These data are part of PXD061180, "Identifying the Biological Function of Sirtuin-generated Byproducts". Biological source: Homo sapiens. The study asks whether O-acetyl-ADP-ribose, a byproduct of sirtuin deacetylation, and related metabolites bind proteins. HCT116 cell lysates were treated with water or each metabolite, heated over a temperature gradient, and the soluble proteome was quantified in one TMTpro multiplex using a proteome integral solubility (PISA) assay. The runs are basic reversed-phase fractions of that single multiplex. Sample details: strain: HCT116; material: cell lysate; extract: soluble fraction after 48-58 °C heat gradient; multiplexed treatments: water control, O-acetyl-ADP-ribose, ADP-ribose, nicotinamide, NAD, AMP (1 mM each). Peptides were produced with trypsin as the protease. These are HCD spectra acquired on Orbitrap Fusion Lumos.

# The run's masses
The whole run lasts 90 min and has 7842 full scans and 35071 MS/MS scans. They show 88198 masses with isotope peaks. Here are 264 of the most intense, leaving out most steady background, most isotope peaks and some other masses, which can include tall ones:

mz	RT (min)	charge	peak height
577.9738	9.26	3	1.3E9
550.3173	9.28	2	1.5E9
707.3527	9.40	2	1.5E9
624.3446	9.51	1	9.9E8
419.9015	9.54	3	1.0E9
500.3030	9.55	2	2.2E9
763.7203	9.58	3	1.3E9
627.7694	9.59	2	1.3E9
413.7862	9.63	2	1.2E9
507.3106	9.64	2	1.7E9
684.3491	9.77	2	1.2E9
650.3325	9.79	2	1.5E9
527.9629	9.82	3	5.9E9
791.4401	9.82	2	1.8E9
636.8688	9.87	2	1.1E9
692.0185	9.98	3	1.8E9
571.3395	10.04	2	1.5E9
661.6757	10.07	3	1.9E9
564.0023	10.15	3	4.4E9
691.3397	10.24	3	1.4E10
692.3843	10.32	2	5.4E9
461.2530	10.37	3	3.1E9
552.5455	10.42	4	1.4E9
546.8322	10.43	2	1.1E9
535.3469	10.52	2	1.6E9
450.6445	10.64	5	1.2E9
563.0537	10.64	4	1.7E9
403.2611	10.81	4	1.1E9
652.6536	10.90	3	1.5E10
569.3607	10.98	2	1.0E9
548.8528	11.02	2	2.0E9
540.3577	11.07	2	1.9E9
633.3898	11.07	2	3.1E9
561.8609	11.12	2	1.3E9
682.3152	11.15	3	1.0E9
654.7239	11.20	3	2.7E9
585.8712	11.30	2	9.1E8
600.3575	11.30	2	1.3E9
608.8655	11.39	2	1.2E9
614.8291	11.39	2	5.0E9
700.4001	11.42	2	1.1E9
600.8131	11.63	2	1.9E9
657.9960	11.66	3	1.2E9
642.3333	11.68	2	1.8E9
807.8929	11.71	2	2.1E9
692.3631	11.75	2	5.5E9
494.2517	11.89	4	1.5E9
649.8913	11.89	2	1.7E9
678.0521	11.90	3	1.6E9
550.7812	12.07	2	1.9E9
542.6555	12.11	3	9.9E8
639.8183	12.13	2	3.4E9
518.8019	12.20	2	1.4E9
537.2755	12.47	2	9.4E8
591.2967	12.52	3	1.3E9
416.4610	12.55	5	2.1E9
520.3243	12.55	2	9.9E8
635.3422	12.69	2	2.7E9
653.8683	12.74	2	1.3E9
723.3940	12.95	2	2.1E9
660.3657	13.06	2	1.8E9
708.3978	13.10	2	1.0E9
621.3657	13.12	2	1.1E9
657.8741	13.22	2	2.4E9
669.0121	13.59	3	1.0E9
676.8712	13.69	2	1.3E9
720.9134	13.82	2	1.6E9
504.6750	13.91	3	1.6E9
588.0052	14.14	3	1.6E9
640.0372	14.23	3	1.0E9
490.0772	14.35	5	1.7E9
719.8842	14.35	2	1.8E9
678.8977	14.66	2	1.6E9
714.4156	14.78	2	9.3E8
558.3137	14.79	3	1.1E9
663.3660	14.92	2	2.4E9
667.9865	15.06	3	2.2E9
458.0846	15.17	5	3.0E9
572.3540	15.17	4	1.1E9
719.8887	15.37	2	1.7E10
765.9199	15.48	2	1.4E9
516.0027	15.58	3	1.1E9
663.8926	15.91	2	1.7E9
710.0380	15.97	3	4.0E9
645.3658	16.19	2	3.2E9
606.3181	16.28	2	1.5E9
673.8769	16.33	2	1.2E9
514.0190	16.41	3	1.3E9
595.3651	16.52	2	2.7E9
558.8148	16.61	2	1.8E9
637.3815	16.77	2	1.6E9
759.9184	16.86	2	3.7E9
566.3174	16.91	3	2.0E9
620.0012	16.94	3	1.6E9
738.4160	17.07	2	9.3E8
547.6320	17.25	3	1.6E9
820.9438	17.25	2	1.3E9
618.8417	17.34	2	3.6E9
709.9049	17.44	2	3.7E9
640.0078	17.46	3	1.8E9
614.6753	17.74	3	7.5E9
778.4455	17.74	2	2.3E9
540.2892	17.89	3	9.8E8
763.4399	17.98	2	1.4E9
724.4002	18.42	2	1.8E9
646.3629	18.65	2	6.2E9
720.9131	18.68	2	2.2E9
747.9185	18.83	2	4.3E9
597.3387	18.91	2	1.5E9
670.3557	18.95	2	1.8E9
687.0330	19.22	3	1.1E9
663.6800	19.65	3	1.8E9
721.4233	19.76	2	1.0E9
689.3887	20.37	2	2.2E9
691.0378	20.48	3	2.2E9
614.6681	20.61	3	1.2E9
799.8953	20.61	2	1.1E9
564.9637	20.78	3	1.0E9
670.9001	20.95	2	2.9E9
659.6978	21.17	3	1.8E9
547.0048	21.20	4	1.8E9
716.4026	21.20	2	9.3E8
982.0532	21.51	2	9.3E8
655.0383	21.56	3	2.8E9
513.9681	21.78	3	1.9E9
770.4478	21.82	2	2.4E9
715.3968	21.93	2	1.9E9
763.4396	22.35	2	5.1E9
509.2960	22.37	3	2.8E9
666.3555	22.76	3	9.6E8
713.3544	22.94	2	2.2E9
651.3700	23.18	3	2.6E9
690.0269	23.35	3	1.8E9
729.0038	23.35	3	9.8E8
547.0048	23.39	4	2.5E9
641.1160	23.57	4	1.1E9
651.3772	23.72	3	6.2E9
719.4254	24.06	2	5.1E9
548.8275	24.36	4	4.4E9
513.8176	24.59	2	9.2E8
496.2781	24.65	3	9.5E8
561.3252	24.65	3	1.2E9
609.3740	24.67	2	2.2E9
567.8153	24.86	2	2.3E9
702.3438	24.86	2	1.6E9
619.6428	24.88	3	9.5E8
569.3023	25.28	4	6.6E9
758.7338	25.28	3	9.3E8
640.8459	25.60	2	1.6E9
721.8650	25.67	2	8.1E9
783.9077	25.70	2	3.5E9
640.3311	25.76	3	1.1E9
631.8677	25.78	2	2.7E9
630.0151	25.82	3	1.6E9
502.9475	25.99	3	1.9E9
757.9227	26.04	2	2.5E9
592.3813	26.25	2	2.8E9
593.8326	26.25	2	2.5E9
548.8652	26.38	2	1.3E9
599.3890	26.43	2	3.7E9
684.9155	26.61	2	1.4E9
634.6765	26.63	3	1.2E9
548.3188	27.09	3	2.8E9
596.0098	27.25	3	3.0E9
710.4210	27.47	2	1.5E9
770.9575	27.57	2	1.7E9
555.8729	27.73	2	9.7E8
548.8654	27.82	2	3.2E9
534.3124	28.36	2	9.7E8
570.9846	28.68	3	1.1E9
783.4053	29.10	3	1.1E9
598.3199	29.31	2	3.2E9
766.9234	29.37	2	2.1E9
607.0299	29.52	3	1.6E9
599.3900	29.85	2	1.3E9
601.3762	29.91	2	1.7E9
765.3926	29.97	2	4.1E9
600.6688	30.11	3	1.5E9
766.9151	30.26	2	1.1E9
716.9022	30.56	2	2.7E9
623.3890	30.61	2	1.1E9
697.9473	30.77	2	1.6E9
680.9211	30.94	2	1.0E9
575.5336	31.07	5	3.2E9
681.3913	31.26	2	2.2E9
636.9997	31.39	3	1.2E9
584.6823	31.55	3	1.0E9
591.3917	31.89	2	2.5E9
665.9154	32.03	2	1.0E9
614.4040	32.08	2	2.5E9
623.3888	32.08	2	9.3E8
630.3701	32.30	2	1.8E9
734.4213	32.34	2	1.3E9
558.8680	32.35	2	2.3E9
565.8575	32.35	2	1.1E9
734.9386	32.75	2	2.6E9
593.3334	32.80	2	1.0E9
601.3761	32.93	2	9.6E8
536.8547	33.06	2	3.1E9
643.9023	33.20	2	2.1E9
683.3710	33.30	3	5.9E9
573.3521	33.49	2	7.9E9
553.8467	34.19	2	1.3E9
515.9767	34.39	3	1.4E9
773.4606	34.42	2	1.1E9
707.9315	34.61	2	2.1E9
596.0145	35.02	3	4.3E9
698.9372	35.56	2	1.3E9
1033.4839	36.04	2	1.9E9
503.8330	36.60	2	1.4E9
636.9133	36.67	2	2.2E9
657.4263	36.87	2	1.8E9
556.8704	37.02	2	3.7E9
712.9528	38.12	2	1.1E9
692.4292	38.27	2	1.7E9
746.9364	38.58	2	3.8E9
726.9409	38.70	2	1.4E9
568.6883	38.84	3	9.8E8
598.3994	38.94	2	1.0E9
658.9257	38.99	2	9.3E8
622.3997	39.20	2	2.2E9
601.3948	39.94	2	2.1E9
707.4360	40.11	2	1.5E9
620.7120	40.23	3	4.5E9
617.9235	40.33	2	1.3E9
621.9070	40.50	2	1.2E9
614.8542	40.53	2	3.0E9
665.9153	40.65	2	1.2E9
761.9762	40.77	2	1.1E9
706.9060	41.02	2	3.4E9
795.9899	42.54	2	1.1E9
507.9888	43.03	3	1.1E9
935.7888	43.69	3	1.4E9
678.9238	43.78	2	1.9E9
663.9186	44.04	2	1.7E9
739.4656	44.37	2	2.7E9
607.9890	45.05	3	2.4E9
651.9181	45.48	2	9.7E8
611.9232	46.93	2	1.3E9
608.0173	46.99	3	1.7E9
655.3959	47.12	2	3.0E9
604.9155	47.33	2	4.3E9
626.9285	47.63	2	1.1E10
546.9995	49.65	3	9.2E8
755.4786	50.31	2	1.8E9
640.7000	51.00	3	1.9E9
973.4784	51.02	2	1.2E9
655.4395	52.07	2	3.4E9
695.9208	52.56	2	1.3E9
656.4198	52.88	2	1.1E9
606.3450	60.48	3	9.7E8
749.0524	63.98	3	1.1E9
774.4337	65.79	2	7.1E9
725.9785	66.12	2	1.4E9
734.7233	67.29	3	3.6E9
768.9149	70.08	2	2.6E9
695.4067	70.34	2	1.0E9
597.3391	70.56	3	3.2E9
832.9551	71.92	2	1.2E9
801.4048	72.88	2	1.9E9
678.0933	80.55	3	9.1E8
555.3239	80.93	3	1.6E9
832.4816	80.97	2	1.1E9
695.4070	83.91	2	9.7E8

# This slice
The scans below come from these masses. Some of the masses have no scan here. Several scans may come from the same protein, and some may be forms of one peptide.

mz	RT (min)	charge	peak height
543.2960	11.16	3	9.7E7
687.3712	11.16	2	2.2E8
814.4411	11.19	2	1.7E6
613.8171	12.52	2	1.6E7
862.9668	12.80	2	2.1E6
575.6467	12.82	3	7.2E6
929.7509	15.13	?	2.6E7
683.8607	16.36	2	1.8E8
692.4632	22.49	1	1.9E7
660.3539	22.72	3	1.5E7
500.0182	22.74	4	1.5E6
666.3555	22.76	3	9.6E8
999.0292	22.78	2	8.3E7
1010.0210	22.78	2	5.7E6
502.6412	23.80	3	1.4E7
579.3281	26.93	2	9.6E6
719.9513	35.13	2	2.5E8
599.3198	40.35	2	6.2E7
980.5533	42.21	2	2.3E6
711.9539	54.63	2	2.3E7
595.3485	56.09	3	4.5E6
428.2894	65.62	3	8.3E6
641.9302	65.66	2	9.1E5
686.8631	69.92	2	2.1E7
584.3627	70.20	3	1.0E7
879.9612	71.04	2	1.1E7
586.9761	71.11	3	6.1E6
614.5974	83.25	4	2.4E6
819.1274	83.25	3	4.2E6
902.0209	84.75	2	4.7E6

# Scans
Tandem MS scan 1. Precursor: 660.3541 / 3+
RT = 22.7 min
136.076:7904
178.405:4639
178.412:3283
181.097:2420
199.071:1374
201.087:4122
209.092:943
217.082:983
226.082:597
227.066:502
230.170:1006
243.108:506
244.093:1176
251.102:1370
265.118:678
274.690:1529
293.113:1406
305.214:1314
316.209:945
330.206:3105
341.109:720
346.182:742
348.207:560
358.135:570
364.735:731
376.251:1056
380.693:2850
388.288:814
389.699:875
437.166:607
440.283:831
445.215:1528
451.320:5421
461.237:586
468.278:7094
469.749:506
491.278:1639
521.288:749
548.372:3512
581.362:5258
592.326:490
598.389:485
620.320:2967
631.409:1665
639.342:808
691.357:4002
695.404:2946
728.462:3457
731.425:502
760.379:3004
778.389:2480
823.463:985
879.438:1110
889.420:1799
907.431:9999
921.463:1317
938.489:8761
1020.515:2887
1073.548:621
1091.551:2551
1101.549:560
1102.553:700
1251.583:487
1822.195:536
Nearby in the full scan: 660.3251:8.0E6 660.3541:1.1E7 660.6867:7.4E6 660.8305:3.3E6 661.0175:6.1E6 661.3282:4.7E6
Matches: {"(+304.21)-ADEASELAC(+57.02)PT(-18.01)PK(+304.21)": "90%"}
Source protein: Fatty acid synthase (FASN, P49327)
Ions assigned: 274.690 is y2++ | 305.214 is cleaved tag | 316.209 is y3++ | 364.735 is y4++ | 376.251 is b1 | 451.320 is y1 | 491.278 is b2 | 548.372 is y2 | 592.326 is a3 | 620.320 is b3 | 631.409 is y3 | 691.357 is b4 | 728.462 is y4 | 760.379 is b5-H2O | 778.389 is b5 | 879.438 is a6 | 889.420 is b6-H2O | 907.431 is b6 | 1020.515 is b7 | 1073.548 is b8-H2O | 1091.551 is b8 | 1251.583 is b9

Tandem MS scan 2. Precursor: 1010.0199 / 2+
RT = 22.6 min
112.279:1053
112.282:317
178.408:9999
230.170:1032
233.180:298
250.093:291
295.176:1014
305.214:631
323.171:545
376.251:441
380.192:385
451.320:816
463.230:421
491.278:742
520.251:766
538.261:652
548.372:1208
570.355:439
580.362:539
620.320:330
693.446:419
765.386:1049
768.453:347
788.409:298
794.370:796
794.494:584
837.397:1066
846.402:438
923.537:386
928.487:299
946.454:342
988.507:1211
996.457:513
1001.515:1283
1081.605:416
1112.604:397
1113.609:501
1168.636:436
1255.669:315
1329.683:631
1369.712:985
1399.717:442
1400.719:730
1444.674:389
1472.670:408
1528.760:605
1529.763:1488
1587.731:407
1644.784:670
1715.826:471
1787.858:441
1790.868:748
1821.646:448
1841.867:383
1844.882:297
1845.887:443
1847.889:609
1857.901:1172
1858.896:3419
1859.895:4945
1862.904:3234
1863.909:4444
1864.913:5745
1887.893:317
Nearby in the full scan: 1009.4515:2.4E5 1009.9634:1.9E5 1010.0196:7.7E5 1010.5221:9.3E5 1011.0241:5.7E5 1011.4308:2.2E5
Matches: unidentified

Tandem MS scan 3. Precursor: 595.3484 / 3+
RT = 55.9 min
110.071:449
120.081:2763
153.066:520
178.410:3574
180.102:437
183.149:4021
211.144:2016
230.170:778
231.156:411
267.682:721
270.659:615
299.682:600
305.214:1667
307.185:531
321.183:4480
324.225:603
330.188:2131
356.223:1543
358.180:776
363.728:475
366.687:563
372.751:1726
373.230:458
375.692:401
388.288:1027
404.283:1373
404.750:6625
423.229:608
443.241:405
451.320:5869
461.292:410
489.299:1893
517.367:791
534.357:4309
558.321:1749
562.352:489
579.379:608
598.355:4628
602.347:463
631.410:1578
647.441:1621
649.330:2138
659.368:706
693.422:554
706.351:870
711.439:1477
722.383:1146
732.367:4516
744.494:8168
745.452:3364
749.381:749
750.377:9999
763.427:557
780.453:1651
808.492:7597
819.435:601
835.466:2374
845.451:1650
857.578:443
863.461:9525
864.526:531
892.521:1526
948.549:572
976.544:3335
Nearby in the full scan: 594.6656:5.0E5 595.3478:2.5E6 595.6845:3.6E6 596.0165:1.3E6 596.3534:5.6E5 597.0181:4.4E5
Matches: {"(+304.21)-PSC(+57.02)TIIPLM(+15.99)K(+304.21)": "99%"}
Source protein: Fatty acid synthase (FASN, P49327)
Ions assigned: 183.149 is int. IP-CO | 211.144 is int. IP | 267.682 is y2-CH4SO++ | 299.682 is y2++ | 305.214 is cleaved tag | 324.225 is y3-CH4SO++ | 356.223 is y3++ | 358.180 is int. PLM(+15.99) | 372.751 is y4-CH4SO++ | 404.750 is y4++ | 451.320 is y1 | 461.292 is y5++ | 489.299 is b2 | 534.357 is y2-CH4SO | 598.355 is y2 | 647.441 is y3-CH4SO | 649.330 is b3 | 711.439 is y3 | 722.383 is a4 | 732.367 is b4-H2O | 744.494 is y4-CH4SO | 750.377 is b4 | 808.492 is y4 | 835.466 is a5 | 845.451 is b5-H2O | 857.578 is y5-CH4SO | 863.461 is b5 | 892.521 is p++ | 948.549 is a6 | 976.544 is b6

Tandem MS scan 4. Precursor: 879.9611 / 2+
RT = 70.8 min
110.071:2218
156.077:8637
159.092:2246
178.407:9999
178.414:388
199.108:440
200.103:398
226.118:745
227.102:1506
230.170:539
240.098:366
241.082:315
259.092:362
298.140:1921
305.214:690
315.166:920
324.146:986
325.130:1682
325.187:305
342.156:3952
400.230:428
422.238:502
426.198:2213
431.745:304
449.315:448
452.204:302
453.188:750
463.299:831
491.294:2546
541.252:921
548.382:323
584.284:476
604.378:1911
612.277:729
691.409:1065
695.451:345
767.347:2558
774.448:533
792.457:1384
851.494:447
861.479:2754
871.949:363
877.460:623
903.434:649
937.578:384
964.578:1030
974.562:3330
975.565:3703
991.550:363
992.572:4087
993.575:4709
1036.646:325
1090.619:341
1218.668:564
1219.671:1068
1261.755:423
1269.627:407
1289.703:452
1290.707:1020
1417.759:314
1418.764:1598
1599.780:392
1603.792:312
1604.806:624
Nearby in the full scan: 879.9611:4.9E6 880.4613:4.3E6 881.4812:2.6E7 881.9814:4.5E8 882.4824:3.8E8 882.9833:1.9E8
Matches: {"(+304.21)-WLSTSIPEAQWH": "99%"}
Source protein: Fatty acid synthase (FASN, P49327)
Ions assigned: 110.071 is imm(H) | 156.077 is y1 | 159.092 is imm(W) | 199.108 is int. PE-CO | 200.103 is int. AQ | 227.102 is int. PE | 298.140 is int. PEA | 305.214 is cleaved tag | 324.146 is y2-H2O | 342.156 is y2 | 426.198 is int. PEAQ | 452.204 is y3-H2O | 453.188 is y3-NH3 | 463.299 is a1 | 491.294 is b1 | 541.252 is y4 | 604.378 is b2 | 612.277 is int. PEAQW | 691.409 is b3 | 767.347 is y6 | 774.448 is b4-H2O | 792.457 is b4 | 861.479 is b5-H2O | 964.578 is a6 | 974.562 is b6-H2O | 975.565 is b6-H2O M+1 | 992.572 is b6 | 993.575 is b6 M+1 | 1218.668 is b8 | 1289.703 is b9 | 1417.759 is b10

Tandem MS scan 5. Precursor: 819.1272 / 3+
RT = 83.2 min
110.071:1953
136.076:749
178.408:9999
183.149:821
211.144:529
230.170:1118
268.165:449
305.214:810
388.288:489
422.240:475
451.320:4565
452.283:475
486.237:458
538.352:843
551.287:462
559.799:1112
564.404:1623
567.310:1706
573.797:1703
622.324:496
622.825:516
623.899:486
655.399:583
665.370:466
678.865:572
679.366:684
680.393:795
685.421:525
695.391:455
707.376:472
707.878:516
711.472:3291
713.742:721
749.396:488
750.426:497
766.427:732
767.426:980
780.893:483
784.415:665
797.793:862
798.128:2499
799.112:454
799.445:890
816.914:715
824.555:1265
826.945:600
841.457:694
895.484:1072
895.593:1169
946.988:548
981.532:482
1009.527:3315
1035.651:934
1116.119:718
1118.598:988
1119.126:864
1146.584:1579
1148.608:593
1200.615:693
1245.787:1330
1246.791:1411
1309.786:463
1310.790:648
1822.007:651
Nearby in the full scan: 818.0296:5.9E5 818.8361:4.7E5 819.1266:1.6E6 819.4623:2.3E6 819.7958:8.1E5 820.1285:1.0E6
Matches: {"(+304.21)-FDLSQNHPLGM(+15.99)AIFLK(+304.21)": "99%"}
Source protein: Fatty acid synthase (FASN, P49327)
Ions assigned: 110.071 is imm(H) | 183.149 is int. PL-CO | 211.144 is int. PL | 268.165 is int. PLG | 305.214 is cleaved tag | 451.320 is y1 | 452.283 is b1 | 486.237 is int. PLGM(+15.99)A | 564.404 is y2 | 567.310 is b2 | 573.797 is b7++ | 622.324 is b8++ | 622.825 is b8++ M+1 | 655.399 is y9++ | 678.865 is b9++ | 679.366 is b9++ M+1 | 680.393 is b3 | 707.376 is b10++ | 707.878 is b10++ M+1 | 711.472 is y3 | 767.426 is b4 | 780.893 is b11++ | 797.793 is p-CH4SO+++ | 824.555 is y4 | 895.484 is b5 | 895.593 is y5 | 981.532 is a6 | 1009.527 is b6 | 1035.651 is y7-CH4SO | 1118.598 is a7 | 1146.584 is b7 | 1245.787 is y9-CH4SO | 1246.791 is y9-CH4SO M+1 | 1309.786 is y9 | 1310.790 is y9 M+1

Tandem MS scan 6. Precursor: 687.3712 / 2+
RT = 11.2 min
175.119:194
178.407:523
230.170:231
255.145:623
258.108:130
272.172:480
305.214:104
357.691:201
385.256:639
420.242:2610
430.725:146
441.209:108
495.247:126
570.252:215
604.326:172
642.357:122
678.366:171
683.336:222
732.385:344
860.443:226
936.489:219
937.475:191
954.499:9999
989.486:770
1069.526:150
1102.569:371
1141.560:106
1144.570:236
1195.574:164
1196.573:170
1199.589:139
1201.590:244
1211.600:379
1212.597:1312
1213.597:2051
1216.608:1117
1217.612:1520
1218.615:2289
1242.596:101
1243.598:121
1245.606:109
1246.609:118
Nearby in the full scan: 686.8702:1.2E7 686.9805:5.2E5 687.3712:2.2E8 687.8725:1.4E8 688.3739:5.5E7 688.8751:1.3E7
Matches: {"(+304.21)-DPSQQELPR": "99%"}
Source protein: Fatty acid synthase (FASN, P49327)
Ions assigned: 175.119 is y1 | 255.145 is y2-NH3 | 258.108 is int. QE | 272.172 is y2 | 305.214 is cleaved tag | 385.256 is y3 | 420.242 is b1 | 441.209 is int. PSQQ | 570.252 is int. PSQQE | 604.326 is b3 | 642.357 is y5 | 678.366 is p-H2O++ | 683.336 is int. PSQQEL | 732.385 is b4 | 860.443 is b5 | 936.489 is y8-H2O | 937.475 is y8-NH3 | 954.499 is y8 | 989.486 is b6 | 1102.569 is b7

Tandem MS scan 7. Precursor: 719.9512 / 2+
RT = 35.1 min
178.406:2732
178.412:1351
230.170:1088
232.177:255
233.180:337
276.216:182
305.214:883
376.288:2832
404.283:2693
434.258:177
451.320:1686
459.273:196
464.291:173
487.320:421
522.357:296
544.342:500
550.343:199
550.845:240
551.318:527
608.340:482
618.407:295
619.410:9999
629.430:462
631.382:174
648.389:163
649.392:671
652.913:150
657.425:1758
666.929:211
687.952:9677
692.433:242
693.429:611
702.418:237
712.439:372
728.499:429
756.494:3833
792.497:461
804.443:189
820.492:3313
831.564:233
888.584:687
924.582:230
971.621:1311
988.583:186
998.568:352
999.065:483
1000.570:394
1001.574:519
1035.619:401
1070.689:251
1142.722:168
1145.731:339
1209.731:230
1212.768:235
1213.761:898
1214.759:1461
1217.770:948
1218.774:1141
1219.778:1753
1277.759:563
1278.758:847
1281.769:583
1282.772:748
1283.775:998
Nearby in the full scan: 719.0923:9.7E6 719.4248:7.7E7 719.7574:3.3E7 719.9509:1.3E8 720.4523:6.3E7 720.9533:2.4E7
Matches: {"(+304.21)-VM(+15.99)GLVPAK(+304.21)": "99%"}
Source protein: Fatty acid synthase (FASN, P49327)
Ions assigned: 305.214 is cleaved tag | 376.288 is a1 | 404.283 is b1 | 451.320 is y1 | 487.320 is b2-CH4SO | 522.357 is y2 | 544.342 is b3-CH4SO | 551.318 is b2 | 608.340 is b3 | 619.410 is y3 | 657.425 is b4-CH4SO | 687.952 is p-CH4SO++ | 756.494 is b5-CH4SO | 792.497 is a5 | 820.492 is b5 | 831.564 is y5 | 888.584 is y6 | 924.582 is b7-CH4SO | 971.621 is y7-CH4SO | 988.583 is b7 | 1035.619 is y7

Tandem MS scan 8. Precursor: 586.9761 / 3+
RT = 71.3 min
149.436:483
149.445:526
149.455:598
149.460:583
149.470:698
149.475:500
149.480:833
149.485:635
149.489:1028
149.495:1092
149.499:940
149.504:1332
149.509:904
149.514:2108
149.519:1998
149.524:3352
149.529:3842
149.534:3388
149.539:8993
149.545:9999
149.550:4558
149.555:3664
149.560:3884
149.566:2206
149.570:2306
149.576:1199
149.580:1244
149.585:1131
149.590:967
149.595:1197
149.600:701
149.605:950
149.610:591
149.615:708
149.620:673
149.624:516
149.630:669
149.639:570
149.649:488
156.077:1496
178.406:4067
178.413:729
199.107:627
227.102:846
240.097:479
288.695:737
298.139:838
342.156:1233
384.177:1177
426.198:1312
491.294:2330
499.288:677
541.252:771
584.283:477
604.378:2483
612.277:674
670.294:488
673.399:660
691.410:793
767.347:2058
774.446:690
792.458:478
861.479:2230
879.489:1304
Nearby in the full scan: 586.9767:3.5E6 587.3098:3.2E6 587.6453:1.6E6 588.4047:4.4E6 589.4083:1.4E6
Same neutral mass as scan 4, at another charge and at about the same time. The peaks in common include that scan's b1, b2, b3, b4, y1, y2, y4 and y6.
Matches: {"(+304.21)-WLSTSIPEAQWH": "99%"}
Source protein: Fatty acid synthase (FASN, P49327)
Ions assigned: 156.077 is y1 | 342.156 is y2 | 384.177 is y6++ | 491.294 is b1 | 541.252 is y4 | 604.378 is b2 | 670.294 is y5 | 673.399 is b3-H2O | 691.410 is b3 | 767.347 is y6 | 774.446 is b4-H2O | 792.458 is b4 | 861.479 is b5-H2O | 879.489 is b5

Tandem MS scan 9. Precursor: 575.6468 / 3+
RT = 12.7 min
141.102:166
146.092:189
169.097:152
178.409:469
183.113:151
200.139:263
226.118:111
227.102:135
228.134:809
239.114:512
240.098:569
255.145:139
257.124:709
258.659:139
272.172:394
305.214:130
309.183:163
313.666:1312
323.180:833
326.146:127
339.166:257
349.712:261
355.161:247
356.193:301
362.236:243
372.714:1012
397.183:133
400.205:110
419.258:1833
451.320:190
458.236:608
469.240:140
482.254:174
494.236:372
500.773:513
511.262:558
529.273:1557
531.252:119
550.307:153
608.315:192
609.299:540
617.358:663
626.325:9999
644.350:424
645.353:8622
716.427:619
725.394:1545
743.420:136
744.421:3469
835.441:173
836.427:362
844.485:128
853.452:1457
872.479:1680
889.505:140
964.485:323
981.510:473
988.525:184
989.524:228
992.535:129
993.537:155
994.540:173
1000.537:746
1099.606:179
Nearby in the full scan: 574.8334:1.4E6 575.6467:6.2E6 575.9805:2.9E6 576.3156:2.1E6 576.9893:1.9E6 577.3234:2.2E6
Matches: {"(+304.21)-GGPEVQQVPAGERP": "99%"}
Source protein: Fatty acid synthase (FASN, P49327)
Ions assigned: 141.102 is int. PA-CO | 169.097 is int. PA | 200.139 is int. VQ-CO | 226.118 is int. PAG | 227.102 is int. PE | 228.134 is int. VQ | 255.145 is y2-NH3 | 257.124 is int. QQ | 272.172 is y2 | 305.214 is cleaved tag | 313.666 is y6++ | 355.161 is int. PAGE | 356.193 is int. VQQ | 362.236 is b1 | 419.258 is b2 | 458.236 is y4 | 482.254 is y9-H2O++ | 511.262 is y5-H2O | 529.273 is y5 | 608.315 is y6-H2O | 609.299 is y6-NH3 | 617.358 is a4 | 626.325 is y6 | 645.353 is b4 | 716.427 is a5 | 725.394 is y7 | 744.421 is b5 | 835.441 is y8-H2O | 836.427 is y8-NH3 | 844.485 is a6 | 853.452 is y8 | 872.479 is b6 | 964.485 is y9-NH3 | 981.510 is y9 | 1000.537 is b7 | 1099.606 is b8

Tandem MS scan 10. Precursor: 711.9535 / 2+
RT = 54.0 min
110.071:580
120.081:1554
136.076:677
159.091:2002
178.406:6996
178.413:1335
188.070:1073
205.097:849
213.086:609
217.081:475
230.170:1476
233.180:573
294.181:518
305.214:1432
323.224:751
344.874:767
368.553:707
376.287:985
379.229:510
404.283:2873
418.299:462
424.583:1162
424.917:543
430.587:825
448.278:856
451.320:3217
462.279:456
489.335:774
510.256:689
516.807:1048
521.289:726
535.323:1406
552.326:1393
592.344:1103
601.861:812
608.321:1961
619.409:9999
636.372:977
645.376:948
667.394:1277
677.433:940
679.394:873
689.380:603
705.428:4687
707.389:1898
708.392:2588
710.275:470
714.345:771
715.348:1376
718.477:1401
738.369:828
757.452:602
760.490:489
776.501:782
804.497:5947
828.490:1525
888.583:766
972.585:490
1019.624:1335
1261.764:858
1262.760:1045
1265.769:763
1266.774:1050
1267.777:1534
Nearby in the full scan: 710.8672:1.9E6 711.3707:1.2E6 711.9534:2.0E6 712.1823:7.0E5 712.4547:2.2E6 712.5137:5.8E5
Relative to scan 7, the neutral mass is about 16.00 Da lighter. The peaks in common include that scan's b1, y1, y3 and y6. Moved by the same mass: that scan's b2 to 535.323, b3 to 592.344, b5 to 804.497, b7 to 972.585, y7 to 1019.624.
Matches: {"(+304.21)-VMGLVPAK(+304.21)": "99%"}
Source protein: Fatty acid synthase (FASN, P49327)
Ions assigned: 305.214 is cleaved tag | 376.287 is a1 | 404.283 is b1 | 451.320 is y1 | 535.323 is b2 | 592.344 is b3 | 619.409 is y3 | 677.433 is a4 | 705.428 is b4 | 718.477 is y4 | 776.501 is a5 | 804.497 is b5 | 888.583 is y6 | 972.585 is b7 | 1019.624 is y7

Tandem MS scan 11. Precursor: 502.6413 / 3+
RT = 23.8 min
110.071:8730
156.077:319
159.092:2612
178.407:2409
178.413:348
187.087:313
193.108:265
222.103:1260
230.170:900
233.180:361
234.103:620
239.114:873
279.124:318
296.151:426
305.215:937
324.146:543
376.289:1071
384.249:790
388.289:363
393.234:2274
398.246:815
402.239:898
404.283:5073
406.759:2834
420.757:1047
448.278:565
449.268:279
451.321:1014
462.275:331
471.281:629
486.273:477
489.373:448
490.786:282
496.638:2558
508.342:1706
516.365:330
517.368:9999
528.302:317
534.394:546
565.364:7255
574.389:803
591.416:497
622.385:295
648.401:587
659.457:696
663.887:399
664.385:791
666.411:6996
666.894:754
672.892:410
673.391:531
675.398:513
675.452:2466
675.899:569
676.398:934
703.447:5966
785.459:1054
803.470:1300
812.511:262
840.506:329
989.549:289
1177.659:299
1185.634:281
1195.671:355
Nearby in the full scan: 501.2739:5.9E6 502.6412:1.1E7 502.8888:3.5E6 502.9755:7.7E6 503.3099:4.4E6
Matches: {"(+304.21)-VLWHTGGK(+304.21)": "99%"}
Source protein: Fatty acid synthase (FASN, P49327)
Ions assigned: 110.071 is imm(H) | 159.092 is imm(W) | 239.114 is int. HT | 296.151 is int. WH-CO | 305.215 is cleaved tag | 324.146 is int. WH | 376.289 is a1 | 393.234 is y5-H2O++ | 402.239 is y5++ | 404.283 is b1 | 420.757 is b4++ | 451.321 is y1 | 462.275 is b5-H2O++ | 471.281 is b5++ | 486.273 is y6-H2O++ | 489.373 is a2 | 490.786 is b6-H2O++ | 496.638 is p-H2O+++ | 508.342 is y2 | 517.368 is b2 | 528.302 is b7++ | 565.364 is y3 | 648.401 is y4-H2O | 666.411 is y4 | 675.452 is a3 | 703.447 is b3 | 785.459 is y5-H2O | 803.470 is y5 | 812.511 is a4 | 840.506 is b4 | 989.549 is y6

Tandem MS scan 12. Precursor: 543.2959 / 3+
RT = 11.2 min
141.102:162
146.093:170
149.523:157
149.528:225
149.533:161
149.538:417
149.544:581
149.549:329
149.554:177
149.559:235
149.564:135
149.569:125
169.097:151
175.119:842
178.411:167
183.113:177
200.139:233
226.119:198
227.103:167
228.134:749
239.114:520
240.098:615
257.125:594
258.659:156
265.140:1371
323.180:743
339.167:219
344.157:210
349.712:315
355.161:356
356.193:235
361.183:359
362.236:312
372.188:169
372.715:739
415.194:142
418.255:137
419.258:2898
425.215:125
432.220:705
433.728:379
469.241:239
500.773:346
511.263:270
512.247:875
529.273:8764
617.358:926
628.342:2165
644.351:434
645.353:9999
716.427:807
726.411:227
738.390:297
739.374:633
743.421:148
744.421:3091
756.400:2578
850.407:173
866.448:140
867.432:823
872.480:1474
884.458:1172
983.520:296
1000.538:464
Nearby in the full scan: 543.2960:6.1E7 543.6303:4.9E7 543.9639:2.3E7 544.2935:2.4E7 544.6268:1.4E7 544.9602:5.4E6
Against scan 9, the neutral mass is about 97.05 Da lighter. Shared peaks include that scan's b1, b2, b4, b5, b6 and b7. Moved by the same mass, divided by the ion's charge: that scan's y2 to 175.119 (y1 here), y4 to 361.183 (y3 here), y5 to 432.220 (y4 here), y6 to 529.273 (y5 here), y6++ to 265.140 (y5++ here).
Matches: {"(+304.21)-GGPEVQQVPAGER": "99%"}
Source protein: Fatty acid synthase (FASN, P49327)
Ions assigned: 141.102 is int. PA-CO | 169.097 is int. PA | 175.119 is y1 | 200.139 is int. VQ-CO | 226.119 is int. PAG | 227.103 is int. PE | 228.134 is int. VQ | 257.125 is int. QQ | 265.140 is y5++ | 344.157 is y3-NH3 | 355.161 is int. PAGE | 356.193 is int. VQQ | 361.183 is y3 | 362.236 is b1 | 415.194 is y4-NH3 | 419.258 is b2 | 432.220 is y4 | 433.728 is y8-H2O++ | 511.263 is y5-H2O | 512.247 is y5-NH3 | 529.273 is y5 | 617.358 is a4 | 628.342 is y6 | 645.353 is b4 | 716.427 is a5 | 726.411 is b5-H2O | 738.390 is y7-H2O | 739.374 is y7-NH3 | 744.421 is b5 | 756.400 is y7 | 866.448 is y8-H2O | 867.432 is y8-NH3 | 872.480 is b6 | 884.458 is y8 | 983.520 is y9 | 1000.538 is b7

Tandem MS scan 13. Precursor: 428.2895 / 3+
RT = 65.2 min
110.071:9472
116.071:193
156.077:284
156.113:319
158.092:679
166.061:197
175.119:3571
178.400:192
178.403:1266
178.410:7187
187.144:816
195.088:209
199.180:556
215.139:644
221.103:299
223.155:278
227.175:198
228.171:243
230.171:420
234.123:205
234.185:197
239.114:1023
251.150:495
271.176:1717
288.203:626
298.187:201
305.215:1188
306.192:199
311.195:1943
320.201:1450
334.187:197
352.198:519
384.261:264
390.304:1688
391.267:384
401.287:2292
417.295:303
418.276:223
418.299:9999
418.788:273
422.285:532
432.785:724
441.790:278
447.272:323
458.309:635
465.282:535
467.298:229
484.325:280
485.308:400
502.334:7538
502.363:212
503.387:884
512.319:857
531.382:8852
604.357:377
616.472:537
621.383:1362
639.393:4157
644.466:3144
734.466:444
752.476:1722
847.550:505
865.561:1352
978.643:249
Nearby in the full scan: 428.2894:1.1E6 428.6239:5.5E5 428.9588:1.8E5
Matches: {"(+304.21)-LLLHTLLR": "99%"}
Source protein: Fatty acid synthase (FASN, P49327)
Ions assigned: 110.071 is imm(H) | 158.092 is y1-NH3 | 175.119 is y1 | 187.144 is int. TL-CO | 199.180 is int. LL-CO | 215.139 is int. TL | 221.103 is int. HT-H2O | 223.155 is int. LH-CO | 227.175 is int. LL | 239.114 is int. HT | 251.150 is int. LH | 271.176 is y2-NH3 | 288.203 is y2 | 305.215 is cleaved tag | 311.195 is y5-H2O++ | 320.201 is y5++ | 334.187 is int. LHT-H2O | 352.198 is int. LHT | 384.261 is y3-NH3 | 390.304 is a1 | 391.267 is b4++ | 401.287 is y3 | 418.299 is b1 | 422.285 is p-H2O+++ | 432.785 is b5-H2O++ | 441.790 is b5++ | 465.282 is int. LLHT | 484.325 is y4-H2O | 485.308 is y4-NH3 | 502.334 is y4 | 503.387 is a2 | 531.382 is b2 | 616.472 is a3 | 621.383 is y5-H2O | 639.393 is y5 | 644.466 is b3 | 734.466 is y6-H2O | 752.476 is y6 | 847.550 is y7-H2O | 865.561 is y7

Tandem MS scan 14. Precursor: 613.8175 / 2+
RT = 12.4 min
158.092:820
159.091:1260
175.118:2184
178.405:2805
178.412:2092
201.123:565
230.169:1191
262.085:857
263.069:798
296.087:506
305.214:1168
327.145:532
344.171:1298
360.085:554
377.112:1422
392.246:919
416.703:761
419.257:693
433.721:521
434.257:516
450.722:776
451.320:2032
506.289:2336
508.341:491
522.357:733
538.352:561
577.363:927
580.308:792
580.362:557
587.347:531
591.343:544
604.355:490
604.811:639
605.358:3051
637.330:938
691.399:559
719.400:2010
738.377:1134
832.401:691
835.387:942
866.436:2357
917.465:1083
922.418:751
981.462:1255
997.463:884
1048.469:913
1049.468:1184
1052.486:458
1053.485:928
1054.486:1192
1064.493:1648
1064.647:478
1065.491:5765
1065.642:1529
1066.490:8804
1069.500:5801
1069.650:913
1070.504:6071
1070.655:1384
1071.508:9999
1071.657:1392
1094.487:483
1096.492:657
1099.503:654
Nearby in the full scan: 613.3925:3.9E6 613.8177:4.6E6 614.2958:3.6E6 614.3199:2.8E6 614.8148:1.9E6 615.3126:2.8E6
Matches: {"(+304.21)-SGMGTQWR": "80%"}
Source protein: Fatty acid synthase (FASN, P49327), if the peptide is right
Ions assigned: 158.092 is y1-NH3 | 159.091 is imm(W) | 175.118 is y1 | 305.214 is cleaved tag | 344.171 is y2-NH3 | 392.246 is b1 | 580.308 is b3 | 604.811 is p-H2O++ | 637.330 is b4 | 738.377 is b5 | 835.387 is y7 | 866.436 is b6

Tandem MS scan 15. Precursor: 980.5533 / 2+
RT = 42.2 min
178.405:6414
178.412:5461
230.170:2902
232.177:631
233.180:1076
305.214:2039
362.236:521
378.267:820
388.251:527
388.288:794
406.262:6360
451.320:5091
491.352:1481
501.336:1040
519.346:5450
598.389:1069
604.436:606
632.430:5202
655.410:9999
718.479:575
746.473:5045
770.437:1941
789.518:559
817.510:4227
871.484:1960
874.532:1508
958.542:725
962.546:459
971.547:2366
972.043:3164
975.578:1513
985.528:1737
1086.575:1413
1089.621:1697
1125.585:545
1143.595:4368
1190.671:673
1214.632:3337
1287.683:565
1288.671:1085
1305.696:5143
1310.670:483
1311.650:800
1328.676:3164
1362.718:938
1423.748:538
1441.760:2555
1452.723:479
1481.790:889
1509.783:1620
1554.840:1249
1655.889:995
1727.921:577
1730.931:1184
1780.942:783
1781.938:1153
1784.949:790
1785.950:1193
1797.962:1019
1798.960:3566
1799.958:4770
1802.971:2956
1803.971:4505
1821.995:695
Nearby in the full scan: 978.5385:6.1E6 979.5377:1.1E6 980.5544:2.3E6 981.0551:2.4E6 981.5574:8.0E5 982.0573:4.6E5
Matches: {"(+304.21)-TILNAGTNTDGFK(+304.21)": "99%"}
Source protein: Fatty acid synthase (FASN, P49327)
Ions assigned: 305.214 is cleaved tag | 378.267 is a1 | 406.262 is b1 | 451.320 is y1 | 491.352 is a2 | 501.336 is b2-H2O | 519.346 is b2 | 598.389 is y2 | 604.436 is a3 | 632.430 is b3 | 655.410 is y3 | 718.479 is a4 | 746.473 is b4 | 770.437 is y4 | 789.518 is a5 | 817.510 is b5 | 871.484 is y5 | 874.532 is b6 | 971.547 is p-H2O++ | 972.043 is p-NH3++ | 975.578 is b7 | 985.528 is y6 | 1086.575 is y7 | 1089.621 is b8 | 1125.585 is y8-H2O | 1143.595 is y8 | 1190.671 is b9 | 1214.632 is y9 | 1287.683 is b10-H2O | 1288.671 is b10-NH3 | 1305.696 is b10 | 1310.670 is y10-H2O | 1311.650 is y10-NH3 | 1328.676 is y10 | 1362.718 is b11 | 1423.748 is y11-H2O | 1441.760 is y11 | 1481.790 is a12 | 1509.783 is b12 | 1554.840 is y12

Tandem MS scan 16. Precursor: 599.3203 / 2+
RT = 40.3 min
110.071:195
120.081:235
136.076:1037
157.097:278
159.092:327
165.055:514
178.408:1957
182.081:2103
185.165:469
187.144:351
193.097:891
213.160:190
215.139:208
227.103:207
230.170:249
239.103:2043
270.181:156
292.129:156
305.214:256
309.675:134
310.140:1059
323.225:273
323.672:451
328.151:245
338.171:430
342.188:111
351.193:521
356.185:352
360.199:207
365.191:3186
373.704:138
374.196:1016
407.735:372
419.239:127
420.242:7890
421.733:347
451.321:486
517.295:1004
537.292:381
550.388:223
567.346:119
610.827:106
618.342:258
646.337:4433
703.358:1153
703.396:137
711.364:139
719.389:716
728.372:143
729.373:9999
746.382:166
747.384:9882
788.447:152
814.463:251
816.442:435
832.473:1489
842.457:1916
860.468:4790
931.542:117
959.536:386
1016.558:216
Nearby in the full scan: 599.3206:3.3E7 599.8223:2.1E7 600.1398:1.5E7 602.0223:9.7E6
Matches: {"(+304.21)-DPETLVGY": "99%"}
Source protein: Fatty acid synthase (FASN, P49327)
Ions assigned: 136.076 is imm(Y) | 157.097 is int. VG | 182.081 is y1 | 185.165 is int. LV-CO | 187.144 is int. TL-CO | 213.160 is int. LV | 215.139 is int. TL | 227.103 is int. PE | 239.103 is y2 | 270.181 is int. LVG | 305.214 is cleaved tag | 310.140 is int. PET-H2O | 328.151 is int. PET | 338.171 is y3 | 420.242 is b1 | 517.295 is b2 | 618.342 is a3 | 646.337 is b3 | 719.389 is a4 | 729.373 is b4-H2O | 747.384 is b4 | 832.473 is a5 | 842.457 is b5-H2O | 860.468 is b5 | 931.542 is a6 | 959.536 is b6 | 1016.558 is b7

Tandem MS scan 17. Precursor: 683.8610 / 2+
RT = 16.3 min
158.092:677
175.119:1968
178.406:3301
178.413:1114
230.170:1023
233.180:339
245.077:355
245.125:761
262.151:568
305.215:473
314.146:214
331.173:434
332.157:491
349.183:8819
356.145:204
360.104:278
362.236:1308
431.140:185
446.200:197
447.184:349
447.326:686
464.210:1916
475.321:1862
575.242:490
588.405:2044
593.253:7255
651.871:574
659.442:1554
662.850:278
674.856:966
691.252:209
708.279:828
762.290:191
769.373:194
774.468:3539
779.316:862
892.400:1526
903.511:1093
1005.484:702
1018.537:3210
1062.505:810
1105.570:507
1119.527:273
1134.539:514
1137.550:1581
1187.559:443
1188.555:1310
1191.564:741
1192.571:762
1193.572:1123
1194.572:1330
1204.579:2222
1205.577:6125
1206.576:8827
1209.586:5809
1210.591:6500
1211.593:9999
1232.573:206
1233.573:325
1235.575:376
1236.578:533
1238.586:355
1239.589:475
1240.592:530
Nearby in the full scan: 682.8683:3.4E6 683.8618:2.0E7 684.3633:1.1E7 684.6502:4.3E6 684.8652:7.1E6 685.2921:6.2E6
Matches: {"(+304.21)-GILADEDSSR": "99%"}
Source protein: Fatty acid synthase (FASN, P49327)
Ions assigned: 158.092 is y1-NH3 | 175.119 is y1 | 245.077 is int. DE | 245.125 is y2-NH3 | 262.151 is y2 | 305.215 is cleaved tag | 331.173 is y3-H2O | 332.157 is y3-NH3 | 349.183 is y3 | 360.104 is int. DED | 362.236 is b1 | 431.140 is int. ADED | 446.200 is y4-H2O | 447.184 is y4-NH3 | 447.326 is a2 | 464.210 is y4 | 475.321 is b2 | 575.242 is y5-H2O | 588.405 is b3 | 593.253 is y5 | 659.442 is b4 | 674.856 is p-H2O++ | 691.252 is y6-NH3 | 708.279 is y6 | 762.290 is y7-NH3 | 774.468 is b5 | 779.316 is y7 | 892.400 is y8 | 903.511 is b6 | 1005.484 is y9 | 1018.537 is b7 | 1105.570 is b8

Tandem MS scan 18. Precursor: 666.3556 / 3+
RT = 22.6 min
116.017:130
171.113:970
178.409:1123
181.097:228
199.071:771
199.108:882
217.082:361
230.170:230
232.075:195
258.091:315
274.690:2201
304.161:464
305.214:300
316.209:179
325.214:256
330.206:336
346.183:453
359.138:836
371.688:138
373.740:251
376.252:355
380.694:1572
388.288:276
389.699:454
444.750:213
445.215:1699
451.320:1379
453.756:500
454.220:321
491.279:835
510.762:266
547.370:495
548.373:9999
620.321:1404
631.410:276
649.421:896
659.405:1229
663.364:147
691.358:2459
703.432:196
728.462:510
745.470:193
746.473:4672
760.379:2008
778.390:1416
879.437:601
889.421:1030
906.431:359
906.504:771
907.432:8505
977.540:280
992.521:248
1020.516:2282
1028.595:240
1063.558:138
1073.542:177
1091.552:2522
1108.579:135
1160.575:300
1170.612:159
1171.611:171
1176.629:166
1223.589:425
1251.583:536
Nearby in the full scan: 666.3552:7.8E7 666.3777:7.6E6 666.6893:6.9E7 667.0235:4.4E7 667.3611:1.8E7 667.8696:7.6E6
Compared with scan 1, this peptide measures about 18.00 Da heavier. Shared peaks include scan 1's b5, b6, b7, b8, b9, y1, y2 and y2++. Moved by the same mass, divided by the ion's charge: that scan's y3 to 649.421, y3++ to 325.214, y4 to 746.473, y4++ to 373.740.
Matches: {"(+304.21)-ADEASELAC(+57.02)PTPK(+304.21)": "99%"}
Source protein: Fatty acid synthase (FASN, P49327)
Ions assigned: 171.113 is int. PT-CO | 181.097 is int. PT-H2O | 199.071 is int. SE-H2O | 199.108 is int. PT | 217.082 is int. SE | 232.075 is int. AC(+57.02) | 258.091 is int. C(+57.02)P | 274.690 is y2++ | 305.214 is cleaved tag | 316.209 is y3-H2O++ | 325.214 is y3++ | 359.138 is int. C(+57.02)PT | 373.740 is y4++ | 376.252 is b1 | 444.750 is y5-H2O++ | 451.320 is y1 | 453.756 is y5++ | 491.279 is b2 | 548.373 is y2 | 620.321 is b3 | 631.410 is y3-H2O | 649.421 is y3 | 663.364 is a4 | 691.358 is b4 | 728.462 is y4-H2O | 746.473 is y4 | 760.379 is b5-H2O | 778.390 is b5 | 879.437 is a6 | 889.421 is b6-H2O | 906.504 is y5 | 907.432 is b6 | 977.540 is y6 | 992.521 is a7 | 1020.516 is b7 | 1063.558 is a8 | 1073.542 is b8-H2O | 1091.552 is b8 | 1223.589 is a9 | 1251.583 is b9

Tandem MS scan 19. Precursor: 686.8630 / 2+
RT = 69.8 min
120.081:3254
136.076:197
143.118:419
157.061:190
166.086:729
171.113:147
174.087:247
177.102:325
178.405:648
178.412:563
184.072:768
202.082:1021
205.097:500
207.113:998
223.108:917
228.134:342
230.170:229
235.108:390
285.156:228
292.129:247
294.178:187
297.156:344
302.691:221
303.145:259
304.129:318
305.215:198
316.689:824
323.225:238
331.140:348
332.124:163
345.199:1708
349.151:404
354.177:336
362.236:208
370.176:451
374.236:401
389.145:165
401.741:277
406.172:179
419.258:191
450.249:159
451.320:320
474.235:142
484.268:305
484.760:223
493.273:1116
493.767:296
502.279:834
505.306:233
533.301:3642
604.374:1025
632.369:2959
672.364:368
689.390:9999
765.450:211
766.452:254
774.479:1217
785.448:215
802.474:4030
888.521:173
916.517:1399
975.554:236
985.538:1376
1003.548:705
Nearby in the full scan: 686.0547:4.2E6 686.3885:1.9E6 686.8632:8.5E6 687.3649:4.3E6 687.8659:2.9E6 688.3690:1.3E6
Matches: {"(+304.21)-GGNVGINSFGF": "99%"}
Source protein: Fatty acid synthase (FASN, P49327)
Ions assigned: 120.081 is imm(F) | 143.118 is int. GI-CO | 166.086 is y1 | 171.113 is int. GI | 174.087 is int. NS-CO | 184.072 is int. NS-H2O | 202.082 is int. NS | 205.097 is y2-H2O | 207.113 is int. SF-CO | 223.108 is y2 | 228.134 is int. IN | 235.108 is int. SF | 285.156 is int. GIN | 292.129 is int. SFG | 305.215 is cleaved tag | 331.140 is int. NSF-H2O | 349.151 is int. NSF | 362.236 is b1 | 370.176 is y3 | 406.172 is int. NSFG | 419.258 is b2 | 505.306 is a3 | 533.301 is b3 | 604.374 is a4 | 632.369 is b4 | 672.364 is b5-NH3 | 689.390 is b5 | 774.479 is a6 | 785.448 is b6-NH3 | 802.474 is b6 | 888.521 is a7 | 916.517 is b7 | 975.554 is a8 | 985.538 is b8-H2O | 1003.548 is b8

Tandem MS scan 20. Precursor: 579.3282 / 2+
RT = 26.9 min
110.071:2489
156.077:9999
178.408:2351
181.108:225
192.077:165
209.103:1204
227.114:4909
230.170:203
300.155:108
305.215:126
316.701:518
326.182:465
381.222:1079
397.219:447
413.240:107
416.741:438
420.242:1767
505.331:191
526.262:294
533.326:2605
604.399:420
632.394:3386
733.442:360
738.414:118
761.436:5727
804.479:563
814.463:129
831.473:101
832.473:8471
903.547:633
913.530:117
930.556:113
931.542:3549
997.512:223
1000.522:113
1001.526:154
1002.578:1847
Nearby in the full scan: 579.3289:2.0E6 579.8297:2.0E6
Matches: {"(+304.21)-DLVEAVAH": "99%"}
Source protein: Fatty acid synthase (FASN, P49327)
Ions assigned: 110.071 is imm(H) | 156.077 is y1 | 209.103 is y2-H2O | 227.114 is y2 | 300.155 is int. VEA | 305.215 is cleaved tag | 326.182 is y3 | 397.219 is y4 | 413.240 is int. LVEA | 420.242 is b1 | 505.331 is a2 | 526.262 is y5 | 533.326 is b2 | 604.399 is a3 | 632.394 is b3 | 733.442 is a4 | 738.414 is y7 | 761.436 is b4 | 804.479 is a5 | 814.463 is b5-H2O | 832.473 is b5 | 903.547 is a6 | 913.530 is b6-H2O | 931.542 is b6 | 1002.578 is b7

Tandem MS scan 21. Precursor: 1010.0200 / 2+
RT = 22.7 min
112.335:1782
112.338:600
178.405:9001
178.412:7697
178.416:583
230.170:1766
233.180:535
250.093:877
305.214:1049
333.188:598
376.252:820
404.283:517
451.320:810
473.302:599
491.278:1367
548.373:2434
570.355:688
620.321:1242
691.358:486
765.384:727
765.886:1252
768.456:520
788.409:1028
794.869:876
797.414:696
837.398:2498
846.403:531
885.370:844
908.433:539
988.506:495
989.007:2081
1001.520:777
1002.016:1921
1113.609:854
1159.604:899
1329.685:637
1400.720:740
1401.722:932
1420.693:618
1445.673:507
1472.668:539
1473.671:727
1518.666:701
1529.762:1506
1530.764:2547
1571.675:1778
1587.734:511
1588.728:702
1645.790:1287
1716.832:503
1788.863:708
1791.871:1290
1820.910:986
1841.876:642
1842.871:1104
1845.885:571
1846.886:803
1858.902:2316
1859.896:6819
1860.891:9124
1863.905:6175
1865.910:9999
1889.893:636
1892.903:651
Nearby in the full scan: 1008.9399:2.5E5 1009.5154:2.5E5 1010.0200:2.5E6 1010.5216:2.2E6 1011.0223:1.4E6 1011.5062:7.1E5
Matches: {"(+304.21)-ADEASELAC(+57.02)PTPK(+304.21) with a sodium ion in place of a proton (+21.982 Da); the site is not settled": "40%"}
Source protein: Fatty acid synthase (FASN, P49327), if the peptide is right
Ions assigned: 305.214 is cleaved tag | 376.252 is b1 | 451.320 is y1 | 491.278 is b2 | 548.373 is y2 | 620.321 is b3 | 691.358 is b4

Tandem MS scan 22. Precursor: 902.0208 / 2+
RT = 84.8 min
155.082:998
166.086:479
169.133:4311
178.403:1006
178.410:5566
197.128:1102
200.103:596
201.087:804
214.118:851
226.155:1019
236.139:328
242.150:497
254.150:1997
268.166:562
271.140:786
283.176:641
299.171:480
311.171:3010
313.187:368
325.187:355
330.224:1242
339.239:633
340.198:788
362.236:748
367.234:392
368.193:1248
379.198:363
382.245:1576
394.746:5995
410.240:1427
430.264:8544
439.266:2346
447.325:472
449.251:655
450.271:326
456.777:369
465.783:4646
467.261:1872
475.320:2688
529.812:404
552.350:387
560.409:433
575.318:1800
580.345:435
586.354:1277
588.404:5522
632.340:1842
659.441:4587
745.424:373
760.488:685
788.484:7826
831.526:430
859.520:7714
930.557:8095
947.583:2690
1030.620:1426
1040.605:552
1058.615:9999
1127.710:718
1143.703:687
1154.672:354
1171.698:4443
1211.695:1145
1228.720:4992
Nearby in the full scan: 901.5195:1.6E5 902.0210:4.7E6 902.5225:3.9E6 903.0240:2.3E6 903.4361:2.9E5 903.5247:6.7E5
Matches: {"(+304.21)-GLIAEAAQLGPVGGVF": "99%"}
Source protein: Fatty acid synthase (FASN, P49327)
Ions assigned: 155.082 is int. GP | 166.086 is y1 | 169.133 is int. PV-CO | 197.128 is int. PV | 200.103 is int. AQ | 201.087 is int. AE | 214.118 is int. VGG | 242.150 is int. QL | 254.150 is int. GPV | 268.166 is int. LGP | 271.140 is int. AAQ | 299.171 is int. QLG | 311.171 is int. GPVG | 313.187 is int. AQL | 362.236 is b1 | 367.234 is int. LGPV | 379.198 is y4 | 410.240 is int. PVGGV | 447.325 is a2 | 475.320 is b2 | 560.409 is a3 | 575.318 is y6 | 588.404 is b3 | 632.340 is y7 | 659.441 is b4 | 745.424 is y8 | 760.488 is a5 | 788.484 is b5 | 831.526 is a6 | 859.520 is b6 | 930.557 is b7 | 1030.620 is a8 | 1040.605 is b8-H2O | 1058.615 is b8 | 1143.703 is a9 | 1154.672 is b9-NH3 | 1171.698 is b9 | 1211.695 is b10-NH3 | 1228.720 is b10

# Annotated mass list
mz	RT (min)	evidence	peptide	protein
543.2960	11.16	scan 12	(+304.21)-GGPEVQQVPAGER	FASN
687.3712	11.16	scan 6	(+304.21)-DPSQQELPR	FASN
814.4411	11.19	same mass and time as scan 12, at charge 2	(+304.21)-GGPEVQQVPAGER	FASN
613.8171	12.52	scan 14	(+304.21)-SGMGTQWR (uncertain)	FASN, if the peptide is right
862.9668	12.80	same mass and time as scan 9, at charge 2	(+304.21)-GGPEVQQVPAGERP	FASN
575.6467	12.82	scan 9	(+304.21)-GGPEVQQVPAGERP	FASN
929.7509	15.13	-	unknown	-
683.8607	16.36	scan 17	(+304.21)-GILADEDSSR	FASN
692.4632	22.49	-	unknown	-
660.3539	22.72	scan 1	(+304.21)-ADEASELAC(+57.02)PT(-18.01)PK(+304.21)	FASN
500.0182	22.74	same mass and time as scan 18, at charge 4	(+304.21)-ADEASELAC(+57.02)PTPK(+304.21)	FASN
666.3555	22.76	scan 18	(+304.21)-ADEASELAC(+57.02)PTPK(+304.21)	FASN
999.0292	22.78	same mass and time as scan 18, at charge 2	(+304.21)-ADEASELAC(+57.02)PTPK(+304.21)	FASN
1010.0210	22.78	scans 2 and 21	(+304.21)-ADEASELAC(+57.02)PTPK(+304.21), carrying a sodium ion in place of a proton (+21.982 Da) at an undetermined site (only a guess)	FASN, if the peptide is right
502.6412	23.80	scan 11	(+304.21)-VLWHTGGK(+304.21)	FASN
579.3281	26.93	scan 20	(+304.21)-DLVEAVAH	FASN
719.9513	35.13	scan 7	(+304.21)-VM(+15.99)GLVPAK(+304.21)	FASN
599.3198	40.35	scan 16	(+304.21)-DPETLVGY	FASN
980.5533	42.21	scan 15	(+304.21)-TILNAGTNTDGFK(+304.21)	FASN
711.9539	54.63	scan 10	(+304.21)-VMGLVPAK(+304.21)	FASN
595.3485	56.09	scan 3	(+304.21)-PSC(+57.02)TIIPLM(+15.99)K(+304.21)	FASN
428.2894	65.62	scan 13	(+304.21)-LLLHTLLR	FASN
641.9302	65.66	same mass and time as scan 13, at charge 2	(+304.21)-LLLHTLLR	FASN
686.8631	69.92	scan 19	(+304.21)-GGNVGINSFGF	FASN
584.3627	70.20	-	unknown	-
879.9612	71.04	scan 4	(+304.21)-WLSTSIPEAQWH	FASN
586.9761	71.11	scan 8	(+304.21)-WLSTSIPEAQWH	FASN
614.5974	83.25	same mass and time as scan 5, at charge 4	(+304.21)-FDLSQNHPLGM(+15.99)AIFLK(+304.21)	FASN
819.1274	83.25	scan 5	(+304.21)-FDLSQNHPLGM(+15.99)AIFLK(+304.21)	FASN
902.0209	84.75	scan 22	(+304.21)-GLIAEAAQLGPVGGVF	FASN

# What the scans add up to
- Scans 1, 3, 4, 5, 6, 7, 8, 9, 10, 11, 12, 13, 15, 16, 17, 18, 19, 20 and 22: 16 peptides of Fatty acid synthase (FASN, P49327). These scans cover residues 123-130, 245-257, 385-395, 478-491, 712-723, 777-786, 1172-1180, 1342-1349, 1430-1439, 1613-1620, 1732-1739, 1772-1787, 1954-1969, 2126-2133 and 2194-2206 of its 2511 residues. Scans 14 and 21 may belong here too.